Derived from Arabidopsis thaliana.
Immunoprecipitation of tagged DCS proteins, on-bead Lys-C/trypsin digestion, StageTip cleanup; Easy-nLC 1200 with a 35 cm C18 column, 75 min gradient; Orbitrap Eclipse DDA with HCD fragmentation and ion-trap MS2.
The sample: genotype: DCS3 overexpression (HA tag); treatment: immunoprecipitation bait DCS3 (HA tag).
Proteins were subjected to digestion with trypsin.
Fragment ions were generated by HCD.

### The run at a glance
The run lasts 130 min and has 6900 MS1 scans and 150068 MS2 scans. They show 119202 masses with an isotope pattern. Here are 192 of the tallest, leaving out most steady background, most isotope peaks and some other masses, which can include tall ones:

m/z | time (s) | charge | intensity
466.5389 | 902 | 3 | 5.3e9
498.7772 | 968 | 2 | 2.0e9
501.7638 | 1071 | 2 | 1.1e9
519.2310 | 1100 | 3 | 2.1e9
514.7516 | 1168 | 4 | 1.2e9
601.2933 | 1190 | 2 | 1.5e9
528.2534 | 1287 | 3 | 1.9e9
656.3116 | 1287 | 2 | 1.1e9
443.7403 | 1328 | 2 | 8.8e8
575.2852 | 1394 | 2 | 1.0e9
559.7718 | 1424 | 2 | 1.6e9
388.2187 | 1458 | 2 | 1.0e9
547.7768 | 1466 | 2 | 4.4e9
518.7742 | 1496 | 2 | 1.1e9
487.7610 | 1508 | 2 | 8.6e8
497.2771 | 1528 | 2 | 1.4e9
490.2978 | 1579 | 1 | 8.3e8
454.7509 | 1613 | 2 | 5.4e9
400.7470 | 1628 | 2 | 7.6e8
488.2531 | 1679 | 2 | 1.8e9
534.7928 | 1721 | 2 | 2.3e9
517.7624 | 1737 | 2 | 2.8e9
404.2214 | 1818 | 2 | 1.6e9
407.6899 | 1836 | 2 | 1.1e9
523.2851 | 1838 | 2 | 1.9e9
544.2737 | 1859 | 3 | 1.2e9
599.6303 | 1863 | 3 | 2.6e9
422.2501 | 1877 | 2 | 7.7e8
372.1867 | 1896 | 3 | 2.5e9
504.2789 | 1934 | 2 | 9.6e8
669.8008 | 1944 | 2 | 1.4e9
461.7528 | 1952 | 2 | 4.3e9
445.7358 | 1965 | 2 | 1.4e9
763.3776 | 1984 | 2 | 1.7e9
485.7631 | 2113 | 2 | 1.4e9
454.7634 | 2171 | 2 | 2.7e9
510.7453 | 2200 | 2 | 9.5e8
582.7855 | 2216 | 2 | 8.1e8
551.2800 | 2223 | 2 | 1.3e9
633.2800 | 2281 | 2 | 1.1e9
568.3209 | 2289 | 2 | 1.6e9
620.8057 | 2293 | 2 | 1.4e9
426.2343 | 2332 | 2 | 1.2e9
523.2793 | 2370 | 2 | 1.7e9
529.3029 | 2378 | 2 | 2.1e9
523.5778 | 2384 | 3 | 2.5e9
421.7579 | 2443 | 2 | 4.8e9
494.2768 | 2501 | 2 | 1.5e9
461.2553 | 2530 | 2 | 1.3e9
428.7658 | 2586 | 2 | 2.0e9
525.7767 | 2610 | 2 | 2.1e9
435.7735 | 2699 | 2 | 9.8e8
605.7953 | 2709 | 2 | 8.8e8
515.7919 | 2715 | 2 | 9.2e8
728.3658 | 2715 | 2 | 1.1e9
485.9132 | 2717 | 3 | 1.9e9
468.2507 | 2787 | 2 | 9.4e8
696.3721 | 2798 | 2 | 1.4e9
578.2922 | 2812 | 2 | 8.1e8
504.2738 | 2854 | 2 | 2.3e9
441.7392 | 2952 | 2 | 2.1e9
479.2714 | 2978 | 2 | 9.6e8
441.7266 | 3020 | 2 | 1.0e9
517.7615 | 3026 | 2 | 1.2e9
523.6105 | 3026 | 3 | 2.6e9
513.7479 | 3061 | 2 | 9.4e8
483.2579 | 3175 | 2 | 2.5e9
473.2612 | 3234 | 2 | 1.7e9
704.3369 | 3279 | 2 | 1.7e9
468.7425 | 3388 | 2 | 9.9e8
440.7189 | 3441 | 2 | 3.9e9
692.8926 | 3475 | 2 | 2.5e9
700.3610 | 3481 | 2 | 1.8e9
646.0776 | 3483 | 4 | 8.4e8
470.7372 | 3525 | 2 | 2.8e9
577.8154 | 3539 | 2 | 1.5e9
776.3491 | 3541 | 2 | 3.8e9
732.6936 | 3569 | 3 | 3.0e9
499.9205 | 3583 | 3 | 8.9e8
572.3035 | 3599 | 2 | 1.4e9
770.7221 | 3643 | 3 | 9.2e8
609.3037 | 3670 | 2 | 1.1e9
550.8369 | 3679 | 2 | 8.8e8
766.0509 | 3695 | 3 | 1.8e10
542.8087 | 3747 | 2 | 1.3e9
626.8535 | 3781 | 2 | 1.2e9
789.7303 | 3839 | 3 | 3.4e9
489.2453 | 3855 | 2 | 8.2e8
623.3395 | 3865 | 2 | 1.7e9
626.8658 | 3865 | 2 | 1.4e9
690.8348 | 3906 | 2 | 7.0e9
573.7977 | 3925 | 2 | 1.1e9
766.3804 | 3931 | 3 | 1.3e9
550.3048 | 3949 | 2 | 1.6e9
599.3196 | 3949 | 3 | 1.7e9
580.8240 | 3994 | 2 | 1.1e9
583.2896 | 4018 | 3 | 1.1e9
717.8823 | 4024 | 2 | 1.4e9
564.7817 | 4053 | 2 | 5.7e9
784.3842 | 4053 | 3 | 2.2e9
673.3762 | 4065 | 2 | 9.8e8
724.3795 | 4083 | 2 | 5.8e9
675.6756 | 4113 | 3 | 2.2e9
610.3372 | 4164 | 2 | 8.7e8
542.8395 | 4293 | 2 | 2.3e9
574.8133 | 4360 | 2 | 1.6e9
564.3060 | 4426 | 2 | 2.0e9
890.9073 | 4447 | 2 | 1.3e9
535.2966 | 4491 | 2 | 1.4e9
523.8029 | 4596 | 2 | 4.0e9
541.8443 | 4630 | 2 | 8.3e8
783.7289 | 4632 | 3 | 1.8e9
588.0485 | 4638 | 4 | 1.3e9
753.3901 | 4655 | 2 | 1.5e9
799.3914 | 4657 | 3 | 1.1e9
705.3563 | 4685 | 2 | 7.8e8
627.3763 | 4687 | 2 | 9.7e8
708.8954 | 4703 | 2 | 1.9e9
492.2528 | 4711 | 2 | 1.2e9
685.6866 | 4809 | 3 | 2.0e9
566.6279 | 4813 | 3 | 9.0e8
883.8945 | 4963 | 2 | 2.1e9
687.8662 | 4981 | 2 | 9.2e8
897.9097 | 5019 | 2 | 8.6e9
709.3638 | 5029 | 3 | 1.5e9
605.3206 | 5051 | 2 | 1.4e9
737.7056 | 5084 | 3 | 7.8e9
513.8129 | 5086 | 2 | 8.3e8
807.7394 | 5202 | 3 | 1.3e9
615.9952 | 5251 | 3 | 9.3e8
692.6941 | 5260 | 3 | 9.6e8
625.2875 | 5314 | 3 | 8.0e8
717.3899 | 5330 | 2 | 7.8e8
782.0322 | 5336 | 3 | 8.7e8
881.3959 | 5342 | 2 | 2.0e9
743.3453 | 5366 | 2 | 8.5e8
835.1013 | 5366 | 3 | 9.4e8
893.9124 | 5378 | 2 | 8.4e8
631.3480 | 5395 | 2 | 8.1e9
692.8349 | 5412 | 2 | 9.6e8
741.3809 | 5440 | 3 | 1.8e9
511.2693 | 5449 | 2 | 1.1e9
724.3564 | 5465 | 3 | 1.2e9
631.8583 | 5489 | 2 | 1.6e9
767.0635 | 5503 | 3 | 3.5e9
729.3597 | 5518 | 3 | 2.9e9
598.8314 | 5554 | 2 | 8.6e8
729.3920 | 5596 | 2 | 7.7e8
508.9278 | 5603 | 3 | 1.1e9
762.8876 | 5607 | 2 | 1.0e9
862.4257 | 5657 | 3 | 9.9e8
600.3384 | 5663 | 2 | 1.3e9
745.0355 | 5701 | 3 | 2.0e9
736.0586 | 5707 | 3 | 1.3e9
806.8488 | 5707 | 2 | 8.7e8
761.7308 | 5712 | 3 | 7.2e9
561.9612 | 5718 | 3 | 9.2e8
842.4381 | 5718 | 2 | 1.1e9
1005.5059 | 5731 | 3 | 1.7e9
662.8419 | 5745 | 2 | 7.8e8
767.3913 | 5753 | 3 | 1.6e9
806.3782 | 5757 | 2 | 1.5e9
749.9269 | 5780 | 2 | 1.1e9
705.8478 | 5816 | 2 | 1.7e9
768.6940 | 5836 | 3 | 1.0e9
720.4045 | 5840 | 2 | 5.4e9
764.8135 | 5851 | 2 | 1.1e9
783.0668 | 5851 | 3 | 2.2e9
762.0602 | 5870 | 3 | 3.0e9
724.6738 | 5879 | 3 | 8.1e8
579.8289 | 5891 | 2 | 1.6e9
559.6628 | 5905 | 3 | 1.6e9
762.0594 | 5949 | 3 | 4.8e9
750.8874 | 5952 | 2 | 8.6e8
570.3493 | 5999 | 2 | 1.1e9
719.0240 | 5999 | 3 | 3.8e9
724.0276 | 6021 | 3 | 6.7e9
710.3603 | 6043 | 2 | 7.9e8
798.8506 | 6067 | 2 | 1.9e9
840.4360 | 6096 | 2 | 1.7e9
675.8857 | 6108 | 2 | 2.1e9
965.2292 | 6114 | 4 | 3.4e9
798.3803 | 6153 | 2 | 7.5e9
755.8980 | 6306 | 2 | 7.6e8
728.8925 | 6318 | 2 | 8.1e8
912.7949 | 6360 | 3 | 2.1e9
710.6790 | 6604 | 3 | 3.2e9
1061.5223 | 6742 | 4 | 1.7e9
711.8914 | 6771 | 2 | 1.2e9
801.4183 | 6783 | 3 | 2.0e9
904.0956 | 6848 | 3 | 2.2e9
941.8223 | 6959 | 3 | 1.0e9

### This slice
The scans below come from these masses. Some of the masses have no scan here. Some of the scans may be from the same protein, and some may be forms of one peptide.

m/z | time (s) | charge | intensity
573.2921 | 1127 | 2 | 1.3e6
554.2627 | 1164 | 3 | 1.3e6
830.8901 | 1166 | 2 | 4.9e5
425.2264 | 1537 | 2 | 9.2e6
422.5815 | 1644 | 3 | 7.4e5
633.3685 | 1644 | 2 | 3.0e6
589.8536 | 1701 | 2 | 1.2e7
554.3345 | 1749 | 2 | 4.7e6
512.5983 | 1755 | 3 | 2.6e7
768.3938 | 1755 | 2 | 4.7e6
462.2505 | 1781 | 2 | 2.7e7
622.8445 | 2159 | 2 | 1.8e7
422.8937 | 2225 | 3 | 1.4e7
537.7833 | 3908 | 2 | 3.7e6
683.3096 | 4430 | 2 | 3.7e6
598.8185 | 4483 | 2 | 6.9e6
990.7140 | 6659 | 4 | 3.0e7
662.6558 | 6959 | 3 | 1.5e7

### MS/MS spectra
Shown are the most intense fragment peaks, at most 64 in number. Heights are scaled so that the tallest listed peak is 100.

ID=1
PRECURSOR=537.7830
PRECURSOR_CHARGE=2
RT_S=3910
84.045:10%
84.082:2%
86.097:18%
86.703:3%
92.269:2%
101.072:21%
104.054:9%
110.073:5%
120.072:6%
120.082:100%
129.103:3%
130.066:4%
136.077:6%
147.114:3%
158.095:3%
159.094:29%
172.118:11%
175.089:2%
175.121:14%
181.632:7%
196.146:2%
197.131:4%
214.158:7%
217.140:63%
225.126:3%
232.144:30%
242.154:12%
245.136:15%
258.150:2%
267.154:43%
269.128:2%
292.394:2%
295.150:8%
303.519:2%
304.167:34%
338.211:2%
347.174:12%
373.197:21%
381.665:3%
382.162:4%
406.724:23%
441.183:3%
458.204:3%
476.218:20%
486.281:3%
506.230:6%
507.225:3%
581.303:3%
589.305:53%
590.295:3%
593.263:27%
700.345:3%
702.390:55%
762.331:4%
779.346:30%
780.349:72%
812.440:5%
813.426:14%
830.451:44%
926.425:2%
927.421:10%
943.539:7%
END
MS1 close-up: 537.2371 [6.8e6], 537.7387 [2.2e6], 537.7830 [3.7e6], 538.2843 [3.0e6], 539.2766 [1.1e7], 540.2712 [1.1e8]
Possible identities:
1. MLQILEDGR: 99%
From: Chaperone protein ClpC1, chloroplastic (CLPC1, Q9FI56) (or a close relative)
Peak labels: 217.14 (a2), 702.39 (y6), 589.31 (y5), 830.45 (y7), 232.14 (y2), 406.72 (y7-H2O²⁺), 373.20 (b3), 101.07 (Q immonium), 476.22 (y4), 86.10 (L/I immonium), 245.14 (b2), 813.43 (y7-NH3), 175.12 (y1), 347.17 (y3), 242.15 (internal LQ), 84.05 (E-H2O immonium), 104.05 (M immonium), 214.16 (internal LQ-CO), 943.54 (y8), 812.44 (y7-H2O), 486.28 (b4), 158.10 (y1-NH3), 458.20 (y4-H2O)

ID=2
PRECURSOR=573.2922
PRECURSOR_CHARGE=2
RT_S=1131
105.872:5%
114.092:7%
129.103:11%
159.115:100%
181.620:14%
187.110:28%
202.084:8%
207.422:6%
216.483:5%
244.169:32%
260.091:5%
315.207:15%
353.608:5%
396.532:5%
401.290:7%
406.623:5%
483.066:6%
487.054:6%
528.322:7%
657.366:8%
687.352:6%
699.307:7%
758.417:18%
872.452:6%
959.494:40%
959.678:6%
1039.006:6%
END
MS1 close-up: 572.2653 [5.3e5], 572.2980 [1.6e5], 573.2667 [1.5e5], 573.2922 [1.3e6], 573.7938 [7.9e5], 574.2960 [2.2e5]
Possible identities:
1. SVSNTENVAPK: 99%
From: N-(5'-phosphoribosyl)anthranilate isomerase 1, chloroplastic (PAI1, Q42440) (or a close relative)
Peak labels: 159.12 (a2), 959.49 (y9), 244.17 (y2), 187.11 (b2), 758.42 (y7), 315.21 (y3), 129.10 (y1-H2O), 657.37 (y6), 202.08 (internal SN), 528.32 (y5), 872.45 (y8)

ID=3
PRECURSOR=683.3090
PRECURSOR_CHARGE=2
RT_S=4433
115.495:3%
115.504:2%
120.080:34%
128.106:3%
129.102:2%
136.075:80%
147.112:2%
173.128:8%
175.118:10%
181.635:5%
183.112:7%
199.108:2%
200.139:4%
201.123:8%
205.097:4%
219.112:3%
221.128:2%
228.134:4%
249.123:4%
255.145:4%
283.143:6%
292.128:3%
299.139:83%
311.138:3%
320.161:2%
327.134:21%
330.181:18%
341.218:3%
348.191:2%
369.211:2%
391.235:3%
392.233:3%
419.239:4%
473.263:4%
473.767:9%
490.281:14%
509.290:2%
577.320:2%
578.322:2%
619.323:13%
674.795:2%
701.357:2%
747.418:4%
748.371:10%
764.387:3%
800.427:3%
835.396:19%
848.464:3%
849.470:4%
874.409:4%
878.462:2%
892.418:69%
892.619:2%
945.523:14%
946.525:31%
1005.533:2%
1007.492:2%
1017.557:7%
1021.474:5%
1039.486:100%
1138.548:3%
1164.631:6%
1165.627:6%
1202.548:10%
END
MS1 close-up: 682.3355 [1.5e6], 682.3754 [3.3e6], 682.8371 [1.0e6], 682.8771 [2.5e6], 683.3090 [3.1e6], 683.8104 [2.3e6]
Possible identities:
1. YYFGSEEAMIR: 99%
From: Chaperone protein ClpC1, chloroplastic (CLPC1, Q9FI56) (or a close relative)
Peak labels: 1039.49 (y9), 299.14 (a2), 136.08 (Y immonium), 892.42 (y8), 120.08 (F immonium), 327.13 (b2), 835.40 (y7), 490.28 (y4), 619.32 (y5), 748.37 (y6), 175.12 (y1), 1202.55 (y10), 283.14 (internal YF-CO), 1021.47 (y9-H2O), 205.10 (internal FG), 874.41 (y8-H2O), 419.24 (y3), 311.14 (internal YF), 292.13 (internal FGS), 674.80 (prec-NH3²⁺)

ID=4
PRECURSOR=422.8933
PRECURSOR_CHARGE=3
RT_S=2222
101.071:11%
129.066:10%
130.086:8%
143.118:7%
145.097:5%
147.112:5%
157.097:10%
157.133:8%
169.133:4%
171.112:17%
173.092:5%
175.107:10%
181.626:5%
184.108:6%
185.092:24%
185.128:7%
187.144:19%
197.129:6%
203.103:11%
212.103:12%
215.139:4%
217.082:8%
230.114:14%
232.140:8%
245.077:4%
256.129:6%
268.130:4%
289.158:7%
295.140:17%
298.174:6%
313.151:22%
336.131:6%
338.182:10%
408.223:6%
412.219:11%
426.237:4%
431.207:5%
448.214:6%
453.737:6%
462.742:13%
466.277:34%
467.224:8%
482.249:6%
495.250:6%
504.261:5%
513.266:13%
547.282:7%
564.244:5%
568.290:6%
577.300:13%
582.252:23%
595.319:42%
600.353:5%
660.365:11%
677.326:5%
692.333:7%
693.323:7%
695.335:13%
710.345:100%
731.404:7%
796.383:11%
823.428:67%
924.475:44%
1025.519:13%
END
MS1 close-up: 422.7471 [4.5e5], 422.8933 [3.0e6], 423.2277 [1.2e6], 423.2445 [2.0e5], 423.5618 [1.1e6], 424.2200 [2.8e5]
Possible identities:
1. IGATTLDEYRK: 50%
2. IGATTIDEYRK: 50%
These differ only by I and L, which have the same mass.
From: Chaperone protein ClpC1, chloroplastic (CLPC1, Q9FI56) (or a close relative)
Peak labels for the leading candidate: 710.35 (y5), 823.43 (y6), 924.48 (y7), 595.32 (y4), 466.28 (y3), 185.09 (internal TT-H2O), 187.14 (internal TL-CO), 171.11 (b2), 230.11 (internal GAT), 462.74 (y7²⁺), 1025.52 (y8), 577.30 (y10²⁺), 513.27 (y8²⁺), 212.10 (internal GAT-H2O), 101.07 (internal GA-CO), 412.22 (y6²⁺), 203.10 (internal TT), 129.07 (internal GA), 175.11 (internal TT-CO), 130.09 (y1-NH3), 217.08 (internal DE-CO), 693.32 (y5-NH3), 289.16 (y4-H2O²⁺), 692.33 (y5-H2O), 143.12 (a2), 453.74 (y7-H2O²⁺), 197.13 (internal TL-H2O), 568.29 (y10-H2O²⁺), 504.26 (y8-H2O²⁺), 564.24 (internal DEYR), 145.10 (internal AT-CO), 147.11 (y1), 173.09 (internal AT), 215.14 (internal TL), 245.08 (internal DE), 426.24 (b5-H2O)

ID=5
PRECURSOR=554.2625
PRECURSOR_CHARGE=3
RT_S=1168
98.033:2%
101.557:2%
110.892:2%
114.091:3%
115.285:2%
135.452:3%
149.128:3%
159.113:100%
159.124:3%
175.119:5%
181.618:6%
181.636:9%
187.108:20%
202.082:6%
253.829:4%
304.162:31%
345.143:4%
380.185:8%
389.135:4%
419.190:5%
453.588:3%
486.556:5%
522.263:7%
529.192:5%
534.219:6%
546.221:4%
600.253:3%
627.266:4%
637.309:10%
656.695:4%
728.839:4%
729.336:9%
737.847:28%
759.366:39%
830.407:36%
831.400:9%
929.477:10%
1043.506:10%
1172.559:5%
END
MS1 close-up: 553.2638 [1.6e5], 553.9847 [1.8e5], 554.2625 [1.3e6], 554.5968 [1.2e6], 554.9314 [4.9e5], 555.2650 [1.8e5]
Relative to scan 2, this peptide measures about 515.20 Da heavier. Recurring here: scan 2's b2. Shifted by that mass: scan 2's y2 to 759.37 (y6 here), y3 to 830.41 (y7 here), y5 to 1043.51 (y9 here), y6 to 1172.56 (y10 here).
Possible identities:
1. SVSNTENVAPKDDER: 99%
From: N-(5'-phosphoribosyl)anthranilate isomerase 1, chloroplastic (PAI1, Q42440) (or a close relative)
Peak labels: 159.11 (a2), 759.37 (y6), 830.41 (y7), 304.16 (y2), 737.85 (y13²⁺), 187.11 (b2), 929.48 (y8), 637.31 (y11²⁺), 1043.51 (y9), 729.34 (y13-NH3²⁺), 831.40 (b8), 380.19 (y6²⁺), 522.26 (y9²⁺), 202.08 (internal SN), 534.22 (y4), 1172.56 (y10), 419.19 (y3), 175.12 (y1), 345.14 (internal NTE), 728.84 (y13-H2O²⁺)

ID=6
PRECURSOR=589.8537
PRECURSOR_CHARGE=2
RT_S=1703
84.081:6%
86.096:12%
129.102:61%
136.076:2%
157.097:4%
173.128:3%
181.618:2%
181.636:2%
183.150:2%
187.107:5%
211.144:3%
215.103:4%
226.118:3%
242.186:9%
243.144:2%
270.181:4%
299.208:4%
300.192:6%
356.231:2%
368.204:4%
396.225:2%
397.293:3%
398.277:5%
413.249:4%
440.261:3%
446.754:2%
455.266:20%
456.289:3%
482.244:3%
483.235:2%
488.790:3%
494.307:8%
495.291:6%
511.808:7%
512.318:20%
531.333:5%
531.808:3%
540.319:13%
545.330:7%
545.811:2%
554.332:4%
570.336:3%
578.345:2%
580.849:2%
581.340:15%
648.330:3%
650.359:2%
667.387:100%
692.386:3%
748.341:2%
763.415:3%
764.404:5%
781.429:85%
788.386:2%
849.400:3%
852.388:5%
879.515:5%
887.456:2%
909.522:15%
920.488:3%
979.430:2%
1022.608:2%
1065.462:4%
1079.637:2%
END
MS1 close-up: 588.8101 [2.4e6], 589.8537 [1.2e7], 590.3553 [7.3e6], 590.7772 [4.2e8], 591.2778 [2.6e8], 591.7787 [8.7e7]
Possible identities:
1. VGLKNPNRPIA: 99%
From: Chaperone protein ClpC1, chloroplastic (CLPC1, Q9FI56) (or a close relative)
Peak labels: 667.39 (y6), 781.43 (y7), 129.10 (a2), 512.32 (b5), 455.27 (y8²⁺), 909.52 (y8), 581.34 (prec-NH3²⁺), 540.32 (y10²⁺), 86.10 (L/I immonium), 242.19 (a3), 494.31 (b5-H2O), 545.33 (b10²⁺), 511.81 (y9²⁺), 495.29 (b5-NH3), 84.08 (K-NH3 immonium), 300.19 (y3), 764.40 (y7-NH3), 879.52 (b8), 398.28 (b4), 157.10 (b2), 299.21 (internal GLK), 270.18 (b3), 413.25 (internal GLKN), 368.20 (internal PNR), 440.26 (b8²⁺), 570.34 (y5), 482.24 (internal NPNR), 211.14 (internal PI), 488.79 (b9²⁺), 456.29 (y4), 531.81 (y10-NH3²⁺), 446.75 (y8-NH3²⁺), 580.85 (prec-H2O²⁺), 183.15 (internal PI-CO), 1079.64 (y10), 356.23 (internal LKN), 1022.61 (y9), 650.36 (y6-NH3), 243.14 (internal KN)

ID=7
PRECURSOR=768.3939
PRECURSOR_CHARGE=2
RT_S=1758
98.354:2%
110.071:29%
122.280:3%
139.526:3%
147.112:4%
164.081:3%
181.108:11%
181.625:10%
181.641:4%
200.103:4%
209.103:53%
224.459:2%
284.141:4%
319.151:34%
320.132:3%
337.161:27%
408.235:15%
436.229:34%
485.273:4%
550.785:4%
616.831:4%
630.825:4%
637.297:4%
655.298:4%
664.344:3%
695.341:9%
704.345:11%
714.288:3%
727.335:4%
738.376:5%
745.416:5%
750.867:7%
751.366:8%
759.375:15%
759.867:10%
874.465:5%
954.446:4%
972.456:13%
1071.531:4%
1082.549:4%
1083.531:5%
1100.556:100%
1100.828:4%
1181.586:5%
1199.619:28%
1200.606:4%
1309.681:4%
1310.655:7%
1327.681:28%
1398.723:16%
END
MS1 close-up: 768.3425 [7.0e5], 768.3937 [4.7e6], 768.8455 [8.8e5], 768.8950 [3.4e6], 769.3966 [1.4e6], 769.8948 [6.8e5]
Possible identities:
1. HAQVPEEARELEK: 99%
From: Chaperone protein ClpC1, chloroplastic (CLPC1, Q9FI56)
Peak labels: 1100.56 (y9), 209.10 (b2), 319.15 (b3-H2O), 436.23 (b4), 110.07 (H immonium), 1199.62 (y10), 1327.68 (y11), 337.16 (b3), 1398.72 (y12), 408.24 (a4), 181.11 (a2), 695.34 (b12²⁺), 1310.66 (y11-NH3), 1083.53 (y9-NH3), 745.42 (y6), 874.47 (y7), 630.83 (b11²⁺), 550.79 (y9²⁺), 1082.55 (y9-H2O), 1309.68 (y11-H2O), 147.11 (y1), 200.10 (internal AQ), 664.34 (y11²⁺), 320.13 (b3-NH3)

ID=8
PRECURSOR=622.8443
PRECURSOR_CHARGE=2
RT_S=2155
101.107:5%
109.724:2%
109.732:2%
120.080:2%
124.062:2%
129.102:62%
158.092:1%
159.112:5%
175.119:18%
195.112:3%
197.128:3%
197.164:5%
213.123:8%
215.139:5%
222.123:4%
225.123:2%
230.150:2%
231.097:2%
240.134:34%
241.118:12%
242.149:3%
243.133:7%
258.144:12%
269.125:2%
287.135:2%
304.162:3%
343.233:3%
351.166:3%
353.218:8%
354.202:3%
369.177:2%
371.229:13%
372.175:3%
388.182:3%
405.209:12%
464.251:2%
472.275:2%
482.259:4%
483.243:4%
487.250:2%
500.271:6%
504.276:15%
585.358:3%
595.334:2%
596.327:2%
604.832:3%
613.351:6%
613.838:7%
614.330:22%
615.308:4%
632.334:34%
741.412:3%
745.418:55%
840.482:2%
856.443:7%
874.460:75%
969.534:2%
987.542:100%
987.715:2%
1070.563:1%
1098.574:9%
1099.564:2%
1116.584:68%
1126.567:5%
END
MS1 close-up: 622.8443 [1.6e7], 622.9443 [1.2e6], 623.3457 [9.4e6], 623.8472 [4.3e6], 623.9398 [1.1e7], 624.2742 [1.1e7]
Possible identities:
1. KEIELQVTER: 99%
From: Chaperone protein ClpC1, chloroplastic (CLPC1, Q9FI56) (or a close relative)
Peak labels: 987.54 (y8), 874.46 (y7), 1116.58 (y9), 745.42 (y6), 240.13 (b2-H2O), 632.33 (y5), 614.33 (prec-NH3²⁺), 175.12 (y1), 504.28 (y4), 371.23 (b3), 405.21 (y3), 258.14 (b2), 241.12 (b2-NH3), 1098.57 (y9-H2O), 353.22 (b3-H2O), 613.84 (prec-H2O²⁺), 856.44 (y7-H2O), 243.13 (internal EI), 500.27 (b4), 613.35 (b5), 215.14 (internal EI-CO), 101.11 (a1), 615.31 (y5-NH3), 482.26 (b4-H2O), 483.24 (b4-NH3), 354.20 (b3-NH3), 372.18 (internal EIE), 388.18 (y3-NH3), 585.36 (a5), 343.23 (a3), 741.41 (b6), 242.15 (internal LQ), 304.16 (y2), 596.33 (b5-NH3), 840.48 (b7), 231.10 (internal TE), 230.15 (a2), 225.12 (internal EI-H2O), 1099.56 (y9-NH3), 287.14 (y2-NH3), 487.25 (y4-NH3), 969.53 (y8-H2O), 472.28 (a4), 1070.56 (b9), 158.09 (y1-NH3)

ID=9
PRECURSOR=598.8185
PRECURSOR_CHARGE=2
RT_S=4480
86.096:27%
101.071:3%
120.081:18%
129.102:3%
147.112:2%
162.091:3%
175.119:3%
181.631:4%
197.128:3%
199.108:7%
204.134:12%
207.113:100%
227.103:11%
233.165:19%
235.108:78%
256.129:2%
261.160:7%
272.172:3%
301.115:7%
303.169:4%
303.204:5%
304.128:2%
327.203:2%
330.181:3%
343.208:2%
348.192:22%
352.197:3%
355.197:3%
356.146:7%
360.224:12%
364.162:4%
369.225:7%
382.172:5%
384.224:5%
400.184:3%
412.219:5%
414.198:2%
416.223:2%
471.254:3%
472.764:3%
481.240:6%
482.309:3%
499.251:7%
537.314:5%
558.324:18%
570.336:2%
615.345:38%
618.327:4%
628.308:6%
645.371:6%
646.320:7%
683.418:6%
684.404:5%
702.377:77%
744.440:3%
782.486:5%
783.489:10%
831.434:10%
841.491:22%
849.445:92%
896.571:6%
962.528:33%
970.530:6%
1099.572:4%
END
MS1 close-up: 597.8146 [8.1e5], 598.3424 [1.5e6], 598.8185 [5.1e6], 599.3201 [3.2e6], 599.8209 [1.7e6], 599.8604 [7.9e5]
Possible identities:
1. SFIFSGPTGVGK: 99%
From: Chaperone protein ClpC1, chloroplastic (CLPC1, Q9FI56) (or a close relative)
Peak labels: 207.11 (a2), 849.45 (y9), 235.11 (b2), 702.38 (y8), 615.35 (y7), 962.53 (y10), 86.10 (L/I immonium), 348.19 (b3), 233.17 (internal FI-CO), 120.08 (F immonium), 558.32 (y6), 360.22 (y4), 204.13 (y2), 831.43 (y9-H2O), 261.16 (internal FI), 199.11 (internal PT), 412.22 (internal PTGVG), 303.20 (y3), 330.18 (b3-H2O), 129.10 (y1-H2O), 355.20 (internal PTGV), 472.76 (y10-H2O²⁺), 147.11 (y1), 256.13 (internal GPT), 416.22 (y9-H2O²⁺)

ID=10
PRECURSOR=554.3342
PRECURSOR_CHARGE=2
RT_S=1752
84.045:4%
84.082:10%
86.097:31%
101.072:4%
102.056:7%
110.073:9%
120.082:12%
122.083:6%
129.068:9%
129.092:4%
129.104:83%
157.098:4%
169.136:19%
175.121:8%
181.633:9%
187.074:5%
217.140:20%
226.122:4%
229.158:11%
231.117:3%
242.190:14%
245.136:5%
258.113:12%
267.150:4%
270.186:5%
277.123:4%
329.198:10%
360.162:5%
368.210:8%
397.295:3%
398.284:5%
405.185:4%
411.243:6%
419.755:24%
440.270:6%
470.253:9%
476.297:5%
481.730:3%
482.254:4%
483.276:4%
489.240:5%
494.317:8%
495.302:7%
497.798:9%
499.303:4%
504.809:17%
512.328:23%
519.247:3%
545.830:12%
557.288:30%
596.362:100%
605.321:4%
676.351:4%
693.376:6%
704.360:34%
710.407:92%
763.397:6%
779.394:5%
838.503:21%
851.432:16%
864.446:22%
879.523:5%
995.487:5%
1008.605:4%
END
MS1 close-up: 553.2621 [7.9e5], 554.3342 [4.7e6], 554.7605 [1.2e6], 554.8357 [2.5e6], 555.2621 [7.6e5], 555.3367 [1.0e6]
Against scan 6, the neutral mass is about 71.04 Da lighter. Shared peaks include that scan's b2, b3, b4, b5, b8 and b8²⁺. Shifted by that mass: scan 6's y3 to 229.16 (y2 here), y5 to 499.30 (y4 here), y6 to 596.36 (y5 here), y7 to 710.41 (y6 here), y8 to 838.50 (y7 here).
Possible identities:
1. VGLKNPNRPI: 99%
From: Chaperone protein ClpC1, chloroplastic (CLPC1, Q9FI56) (or a close relative)
Peak labels: 596.36 (y5), 710.41 (y6), 129.10 (a2), 86.10 (L/I immonium), 419.76 (y7²⁺), 512.33 (b5), 838.50 (y7), 504.81 (y9²⁺), 242.19 (a3), 545.83 (prec-NH3²⁺), 229.16 (y2), 84.08 (K-NH3 immonium), 494.32 (b5-H2O), 368.21 (internal PNR), 495.30 (b5-NH3), 440.27 (b8²⁺), 411.24 (y7-NH3²⁺), 693.38 (y6-NH3), 879.52 (b8), 476.30 (y8²⁺), 398.28 (b4), 270.19 (b3), 1008.61 (y9), 482.25 (internal NPNR), 157.10 (b2), 499.30 (y4)

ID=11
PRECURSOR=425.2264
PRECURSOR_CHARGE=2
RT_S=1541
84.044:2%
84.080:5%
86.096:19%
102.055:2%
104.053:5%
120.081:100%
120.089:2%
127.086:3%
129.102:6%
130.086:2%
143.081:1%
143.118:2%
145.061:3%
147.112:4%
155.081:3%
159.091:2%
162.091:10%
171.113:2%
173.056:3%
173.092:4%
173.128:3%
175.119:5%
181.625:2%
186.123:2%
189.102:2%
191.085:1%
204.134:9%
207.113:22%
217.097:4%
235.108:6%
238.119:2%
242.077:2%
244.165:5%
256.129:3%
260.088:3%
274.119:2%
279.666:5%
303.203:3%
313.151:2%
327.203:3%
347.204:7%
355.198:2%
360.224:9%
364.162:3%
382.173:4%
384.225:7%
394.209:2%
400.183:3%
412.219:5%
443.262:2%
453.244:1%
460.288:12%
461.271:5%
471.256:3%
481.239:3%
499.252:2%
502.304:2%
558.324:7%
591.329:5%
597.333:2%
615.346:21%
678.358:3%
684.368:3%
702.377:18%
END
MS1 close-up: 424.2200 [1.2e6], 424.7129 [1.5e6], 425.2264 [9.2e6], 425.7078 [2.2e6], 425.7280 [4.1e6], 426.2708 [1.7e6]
Relative to scan 9, this peptide measures about 347.18 Da lighter. Recurring here: scan 9's y1, y2, y3, y4, y6, y7 and y8.
Possible identities:
1. FSGPTGVGK: 99%
From: Chaperone protein ClpC1, chloroplastic (CLPC1, Q9FI56) (or a close relative)
Peak labels: 120.08 (F immonium), 207.11 (a2), 615.35 (y7), 702.38 (y8), 204.13 (y2), 360.22 (y4), 558.32 (y6), 129.10 (y1-H2O), 235.11 (b2), 279.67 (y6²⁺), 461.27 (y5), 412.22 (internal PTGVG), 84.08 (K-NH3 immonium), 147.11 (y1), 217.10 (b2-H2O), 303.20 (y3), 256.13 (internal GPT), 127.09 (internal GP-CO), 145.06 (internal SG), 155.08 (internal GP), 684.37 (y8-H2O), 186.12 (y2-H2O), 313.15 (internal GPTG), 130.09 (y1-NH3), 274.12 (b3-H2O), 597.33 (y7-H2O), 238.12 (internal GPT-H2O), 355.20 (internal PTGV), 443.26 (y5-H2O)

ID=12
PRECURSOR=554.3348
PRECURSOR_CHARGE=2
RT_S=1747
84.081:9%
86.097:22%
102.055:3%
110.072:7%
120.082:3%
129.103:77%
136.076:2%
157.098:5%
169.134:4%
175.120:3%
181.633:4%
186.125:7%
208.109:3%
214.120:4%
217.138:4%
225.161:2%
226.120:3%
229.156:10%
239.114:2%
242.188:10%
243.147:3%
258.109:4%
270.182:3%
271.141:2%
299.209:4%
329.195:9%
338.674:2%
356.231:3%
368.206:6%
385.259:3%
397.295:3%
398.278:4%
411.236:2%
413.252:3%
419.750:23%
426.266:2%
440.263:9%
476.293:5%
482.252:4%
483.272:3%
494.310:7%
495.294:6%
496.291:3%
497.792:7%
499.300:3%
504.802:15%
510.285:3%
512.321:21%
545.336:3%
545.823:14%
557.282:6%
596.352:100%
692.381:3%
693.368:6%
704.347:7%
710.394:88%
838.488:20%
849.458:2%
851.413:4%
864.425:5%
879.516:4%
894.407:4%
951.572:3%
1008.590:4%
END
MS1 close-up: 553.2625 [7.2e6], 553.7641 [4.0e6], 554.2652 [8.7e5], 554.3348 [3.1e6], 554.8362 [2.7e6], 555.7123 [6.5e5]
The same precursor as scan 10 and at about the same time. The peaks in common include that scan's y4, y5, y6, y7, y7²⁺, y8²⁺, y9 and y9²⁺.
Possible identities:
1. VGLKNPNRPI: 99%
From: Chaperone protein ClpC1, chloroplastic (CLPC1, Q9FI56) (or a close relative)
Peak labels: 596.35 (y5), 710.39 (y6), 129.10 (a2), 419.75 (y7²⁺), 86.10 (L/I immonium), 512.32 (b5), 838.49 (y7), 504.80 (y9²⁺), 545.82 (prec-NH3²⁺), 242.19 (a3), 229.16 (y2), 84.08 (K-NH3 immonium), 440.26 (b8²⁺), 494.31 (b5-H2O), 693.37 (y6-NH3), 495.29 (b5-NH3), 368.21 (internal PNR), 476.29 (y8²⁺), 157.10 (b2), 398.28 (b4), 879.52 (b8), 1008.59 (y9), 299.21 (internal GLK), 413.25 (internal GLKN), 496.29 (y9-NH3²⁺), 243.15 (internal KN), 356.23 (internal LKN), 385.26 (y3), 270.18 (b3), 499.30 (y4), 545.34 (prec-H2O²⁺), 951.57 (y8), 411.24 (y7-NH3²⁺)

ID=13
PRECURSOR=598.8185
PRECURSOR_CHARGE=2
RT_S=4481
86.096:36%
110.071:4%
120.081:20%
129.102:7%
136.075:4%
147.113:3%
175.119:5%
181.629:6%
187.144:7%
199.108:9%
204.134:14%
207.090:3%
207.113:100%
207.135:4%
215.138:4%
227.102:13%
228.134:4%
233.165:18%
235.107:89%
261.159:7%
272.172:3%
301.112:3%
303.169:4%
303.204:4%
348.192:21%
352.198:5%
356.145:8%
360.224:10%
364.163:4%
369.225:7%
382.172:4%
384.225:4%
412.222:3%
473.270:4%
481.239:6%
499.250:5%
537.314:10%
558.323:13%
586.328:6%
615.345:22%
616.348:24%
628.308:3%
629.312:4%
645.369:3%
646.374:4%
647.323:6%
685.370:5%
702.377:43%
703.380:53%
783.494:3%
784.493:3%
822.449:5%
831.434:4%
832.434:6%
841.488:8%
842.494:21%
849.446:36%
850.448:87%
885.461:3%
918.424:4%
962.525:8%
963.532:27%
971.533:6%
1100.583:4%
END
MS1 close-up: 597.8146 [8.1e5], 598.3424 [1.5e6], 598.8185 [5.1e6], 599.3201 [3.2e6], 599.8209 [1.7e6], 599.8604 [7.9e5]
Same precursor as scan 9 and at about the same time. Shared peaks include that scan's y2, y3, y4, y6, y7, y8, y9 and y10.
Possible identities:
1. SFIFSGPTGVGK: 99%
From: Chaperone protein ClpC1, chloroplastic (CLPC1, Q9FI56) (or a close relative)
Peak labels: 207.11 (a2), 235.11 (b2), 702.38 (y8), 849.45 (y9), 86.10 (L/I immonium), 615.35 (y7), 348.19 (b3), 120.08 (F immonium), 233.17 (internal FI-CO), 204.13 (y2), 558.32 (y6), 360.22 (y4), 199.11 (internal PT), 962.53 (y10), 261.16 (internal FI), 129.10 (y1-H2O), 831.43 (y9-H2O), 303.20 (y3), 147.11 (y1), 412.22 (internal PTGVG)

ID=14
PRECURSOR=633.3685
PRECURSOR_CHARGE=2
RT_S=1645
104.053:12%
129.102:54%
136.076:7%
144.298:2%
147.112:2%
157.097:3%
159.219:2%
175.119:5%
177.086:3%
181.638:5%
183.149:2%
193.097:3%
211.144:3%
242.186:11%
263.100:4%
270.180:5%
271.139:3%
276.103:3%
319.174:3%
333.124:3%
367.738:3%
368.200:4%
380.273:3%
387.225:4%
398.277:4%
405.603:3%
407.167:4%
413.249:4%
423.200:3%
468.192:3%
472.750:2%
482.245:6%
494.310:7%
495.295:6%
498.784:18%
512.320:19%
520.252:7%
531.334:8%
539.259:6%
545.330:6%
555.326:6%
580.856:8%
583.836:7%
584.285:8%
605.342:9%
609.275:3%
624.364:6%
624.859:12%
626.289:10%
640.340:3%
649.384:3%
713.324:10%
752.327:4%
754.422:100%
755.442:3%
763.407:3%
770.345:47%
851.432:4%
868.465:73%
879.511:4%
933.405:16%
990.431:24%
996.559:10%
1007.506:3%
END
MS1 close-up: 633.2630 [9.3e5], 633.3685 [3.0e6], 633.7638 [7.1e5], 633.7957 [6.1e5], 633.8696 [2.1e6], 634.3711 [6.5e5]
Compared with scan 6, the neutral mass is about 87.03 Da heavier. Shared peaks include scan 6's b2, b3, b4, b5, b8 and b10²⁺. Moved by the same mass, divided by the ion's charge: that scan's y3 to 387.23 (y4 here), y6 to 754.42 (y7 here), y7 to 868.47 (y8 here), y8 to 996.56 (y9 here), y8²⁺ to 498.78 (y9²⁺ here).
Possible identities:
1. VGLKNPNRPIAS: 99%
From: Chaperone protein ClpC1, chloroplastic (CLPC1, Q9FI56) (or a close relative)
Peak labels: 754.42 (y7), 868.47 (y8), 129.10 (a2), 512.32 (b5), 498.78 (y9²⁺), 624.86 (prec-NH3²⁺), 242.19 (a3), 996.56 (y9), 583.84 (y11²⁺), 494.31 (b5-H2O), 624.36 (prec-H2O²⁺), 495.30 (b5-NH3), 545.33 (b10²⁺), 555.33 (y10²⁺), 482.25 (internal NPNR), 270.18 (b3), 398.28 (b4), 851.43 (y8-NH3), 413.25 (internal GLKN), 879.51 (b8), 387.23 (y4), 157.10 (b2), 649.38 (internal PNRPIA), 211.14 (internal PI), 640.34 (y6-NH3), 177.09 (y2), 183.15 (internal PI-CO)

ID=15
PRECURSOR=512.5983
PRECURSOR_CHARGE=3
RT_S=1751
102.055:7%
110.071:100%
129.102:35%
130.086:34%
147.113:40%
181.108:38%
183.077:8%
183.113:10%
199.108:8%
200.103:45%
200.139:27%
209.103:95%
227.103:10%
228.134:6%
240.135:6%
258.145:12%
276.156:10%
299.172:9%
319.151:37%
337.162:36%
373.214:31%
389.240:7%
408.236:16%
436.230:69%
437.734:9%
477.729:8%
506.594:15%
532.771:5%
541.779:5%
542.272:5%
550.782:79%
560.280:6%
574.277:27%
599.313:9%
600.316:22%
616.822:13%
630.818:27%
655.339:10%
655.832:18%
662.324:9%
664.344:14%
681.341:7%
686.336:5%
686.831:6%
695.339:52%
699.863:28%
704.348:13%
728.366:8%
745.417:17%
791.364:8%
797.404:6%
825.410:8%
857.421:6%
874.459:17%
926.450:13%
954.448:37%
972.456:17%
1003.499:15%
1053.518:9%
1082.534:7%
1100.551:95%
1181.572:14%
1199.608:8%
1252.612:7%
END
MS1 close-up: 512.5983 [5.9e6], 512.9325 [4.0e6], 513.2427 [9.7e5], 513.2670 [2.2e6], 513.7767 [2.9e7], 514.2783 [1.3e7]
Same neutral mass as scan 7, at another charge and at about the same time. The peaks in common include scan 7's b11²⁺, b12²⁺, y1, y6, y7, y9, y9²⁺ and y11²⁺.
Possible identities:
1. HAQVPEEARELEK: 99%
From: Chaperone protein ClpC1, chloroplastic (CLPC1, Q9FI56)
Peak labels: 110.07 (H immonium), 1100.55 (y9), 209.10 (b2), 550.78 (y9²⁺), 436.23 (b4), 695.34 (b12²⁺), 200.10 (internal AQ), 147.11 (y1), 181.11 (a2), 319.15 (b3-H2O), 337.16 (b3), 129.10 (y1-H2O), 130.09 (y1-NH3), 373.21 (y6²⁺), 699.86 (y12²⁺), 574.28 (b10²⁺), 200.14 (internal QV-CO), 630.82 (b11²⁺), 600.32 (y10²⁺), 655.83 (y11-NH3²⁺), 874.46 (y7), 745.42 (y6), 408.24 (a4), 1003.50 (y8), 506.59 (prec-H2O³⁺), 664.34 (y11²⁺), 258.15 (y2-H2O), 227.10 (internal PE), 276.16 (y2), 655.34 (y11-H2O²⁺), 299.17 (internal AQV), 437.73 (y7²⁺), 662.32 (b6), 199.11 (internal PE-CO), 791.36 (b7), 389.24 (y3), 1082.53 (y9-H2O), 102.06 (E immonium), 228.13 (internal QV), 686.83 (b12-NH3²⁺), 542.27 (y9-NH3²⁺), 541.78 (y9-H2O²⁺), 686.34 (b12-H2O²⁺)

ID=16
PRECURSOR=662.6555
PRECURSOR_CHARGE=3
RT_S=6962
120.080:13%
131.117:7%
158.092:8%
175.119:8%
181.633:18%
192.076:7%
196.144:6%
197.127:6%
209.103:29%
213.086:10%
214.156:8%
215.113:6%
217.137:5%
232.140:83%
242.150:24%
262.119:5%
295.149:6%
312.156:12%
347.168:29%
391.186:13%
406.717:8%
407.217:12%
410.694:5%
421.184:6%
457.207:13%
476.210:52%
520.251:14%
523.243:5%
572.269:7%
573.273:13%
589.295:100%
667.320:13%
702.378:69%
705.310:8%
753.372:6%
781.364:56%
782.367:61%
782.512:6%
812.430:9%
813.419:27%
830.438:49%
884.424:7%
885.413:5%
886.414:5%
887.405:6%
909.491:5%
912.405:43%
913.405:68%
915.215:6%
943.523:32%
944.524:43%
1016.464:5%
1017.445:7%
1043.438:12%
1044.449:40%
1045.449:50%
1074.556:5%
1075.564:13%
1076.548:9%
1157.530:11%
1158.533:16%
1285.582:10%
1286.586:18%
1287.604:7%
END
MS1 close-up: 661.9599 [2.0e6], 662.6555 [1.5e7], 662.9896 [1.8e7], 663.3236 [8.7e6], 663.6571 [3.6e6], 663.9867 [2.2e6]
Relative to scan 1, this peptide measures about 911.39 Da heavier. The peaks in common include scan 1's y1, y2, y3, y4, y5, y6, y7 and y8.
Possible identities:
1. AHPDVFNMMLQILEDGR: 99%
From: Chaperone protein ClpC1, chloroplastic (CLPC1, Q9FI56) (or a close relative)
Peak labels: 589.30 (y5), 232.14 (y2), 702.38 (y6), 781.36 (b7), 476.21 (y4), 830.44 (y7), 912.41 (b8), 943.52 (y8), 347.17 (y3), 209.10 (b2), 242.15 (internal LQ), 520.25 (b5), 667.32 (b6), 391.19 (b7²⁺), 120.08 (F immonium), 1043.44 (b9), 312.16 (internal PDV), 213.09 (internal PD), 812.43 (y7-H2O), 406.72 (y7-H2O²⁺), 175.12 (y1), 158.09 (y1-NH3), 214.16 (internal LQ-CO), 572.27 (y5-NH3), 421.18 (b4), 295.15 (y5²⁺), 215.11 (y2-NH3), 753.37 (a7), 262.12 (internal FN), 1074.56 (y9)

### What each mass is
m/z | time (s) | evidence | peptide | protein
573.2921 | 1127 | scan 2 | SVSNTENVAPK | PAI1 (or a close relative)
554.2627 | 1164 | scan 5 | SVSNTENVAPKDDER | PAI1 (or a close relative)
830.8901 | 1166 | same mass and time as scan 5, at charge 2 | SVSNTENVAPKDDER | PAI1 (or a close relative)
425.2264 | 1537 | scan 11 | FSGPTGVGK | CLPC1 (or a close relative)
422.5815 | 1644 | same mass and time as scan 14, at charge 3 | VGLKNPNRPIAS | CLPC1 (or a close relative)
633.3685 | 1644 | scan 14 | VGLKNPNRPIAS | CLPC1 (or a close relative)
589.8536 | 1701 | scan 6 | VGLKNPNRPIA | CLPC1 (or a close relative)
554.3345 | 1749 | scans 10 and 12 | VGLKNPNRPI | CLPC1 (or a close relative)
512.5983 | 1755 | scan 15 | HAQVPEEARELEK | CLPC1
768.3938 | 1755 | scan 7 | HAQVPEEARELEK | CLPC1
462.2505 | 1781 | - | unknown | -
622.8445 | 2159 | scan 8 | KEIELQVTER | CLPC1 (or a close relative)
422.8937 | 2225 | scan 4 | IGATTLDEYRK (I or L uncertain) | CLPC1 (or a close relative)
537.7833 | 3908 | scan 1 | MLQILEDGR | CLPC1 (or a close relative)
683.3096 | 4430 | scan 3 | YYFGSEEAMIR | CLPC1 (or a close relative)
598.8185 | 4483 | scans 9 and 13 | SFIFSGPTGVGK | CLPC1 (or a close relative)
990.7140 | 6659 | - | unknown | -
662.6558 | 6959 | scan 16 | AHPDVFNMMLQILEDGR | CLPC1 (or a close relative)

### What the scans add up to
- Scans 1, 3, 4, 6, 7, 8, 9, 10, 11, 12, 13, 14, 15 and 16: 11 peptides of Chaperone protein ClpC1, chloroplastic (CLPC1, Q9FI56). These scans cover residues 406-416, 500-512, 629-651, 661-671, 722-738 and 840-849 of its 929 residues. 10 of the peptides could also come from a close relative.
- Scans 2 and 5: 2 peptides of N-(5'-phosphoribosyl)anthranilate isomerase 1, chloroplastic (PAI1, Q42440). These scans cover residues 47-61 of its 275 residues. Each could also come from a close relative.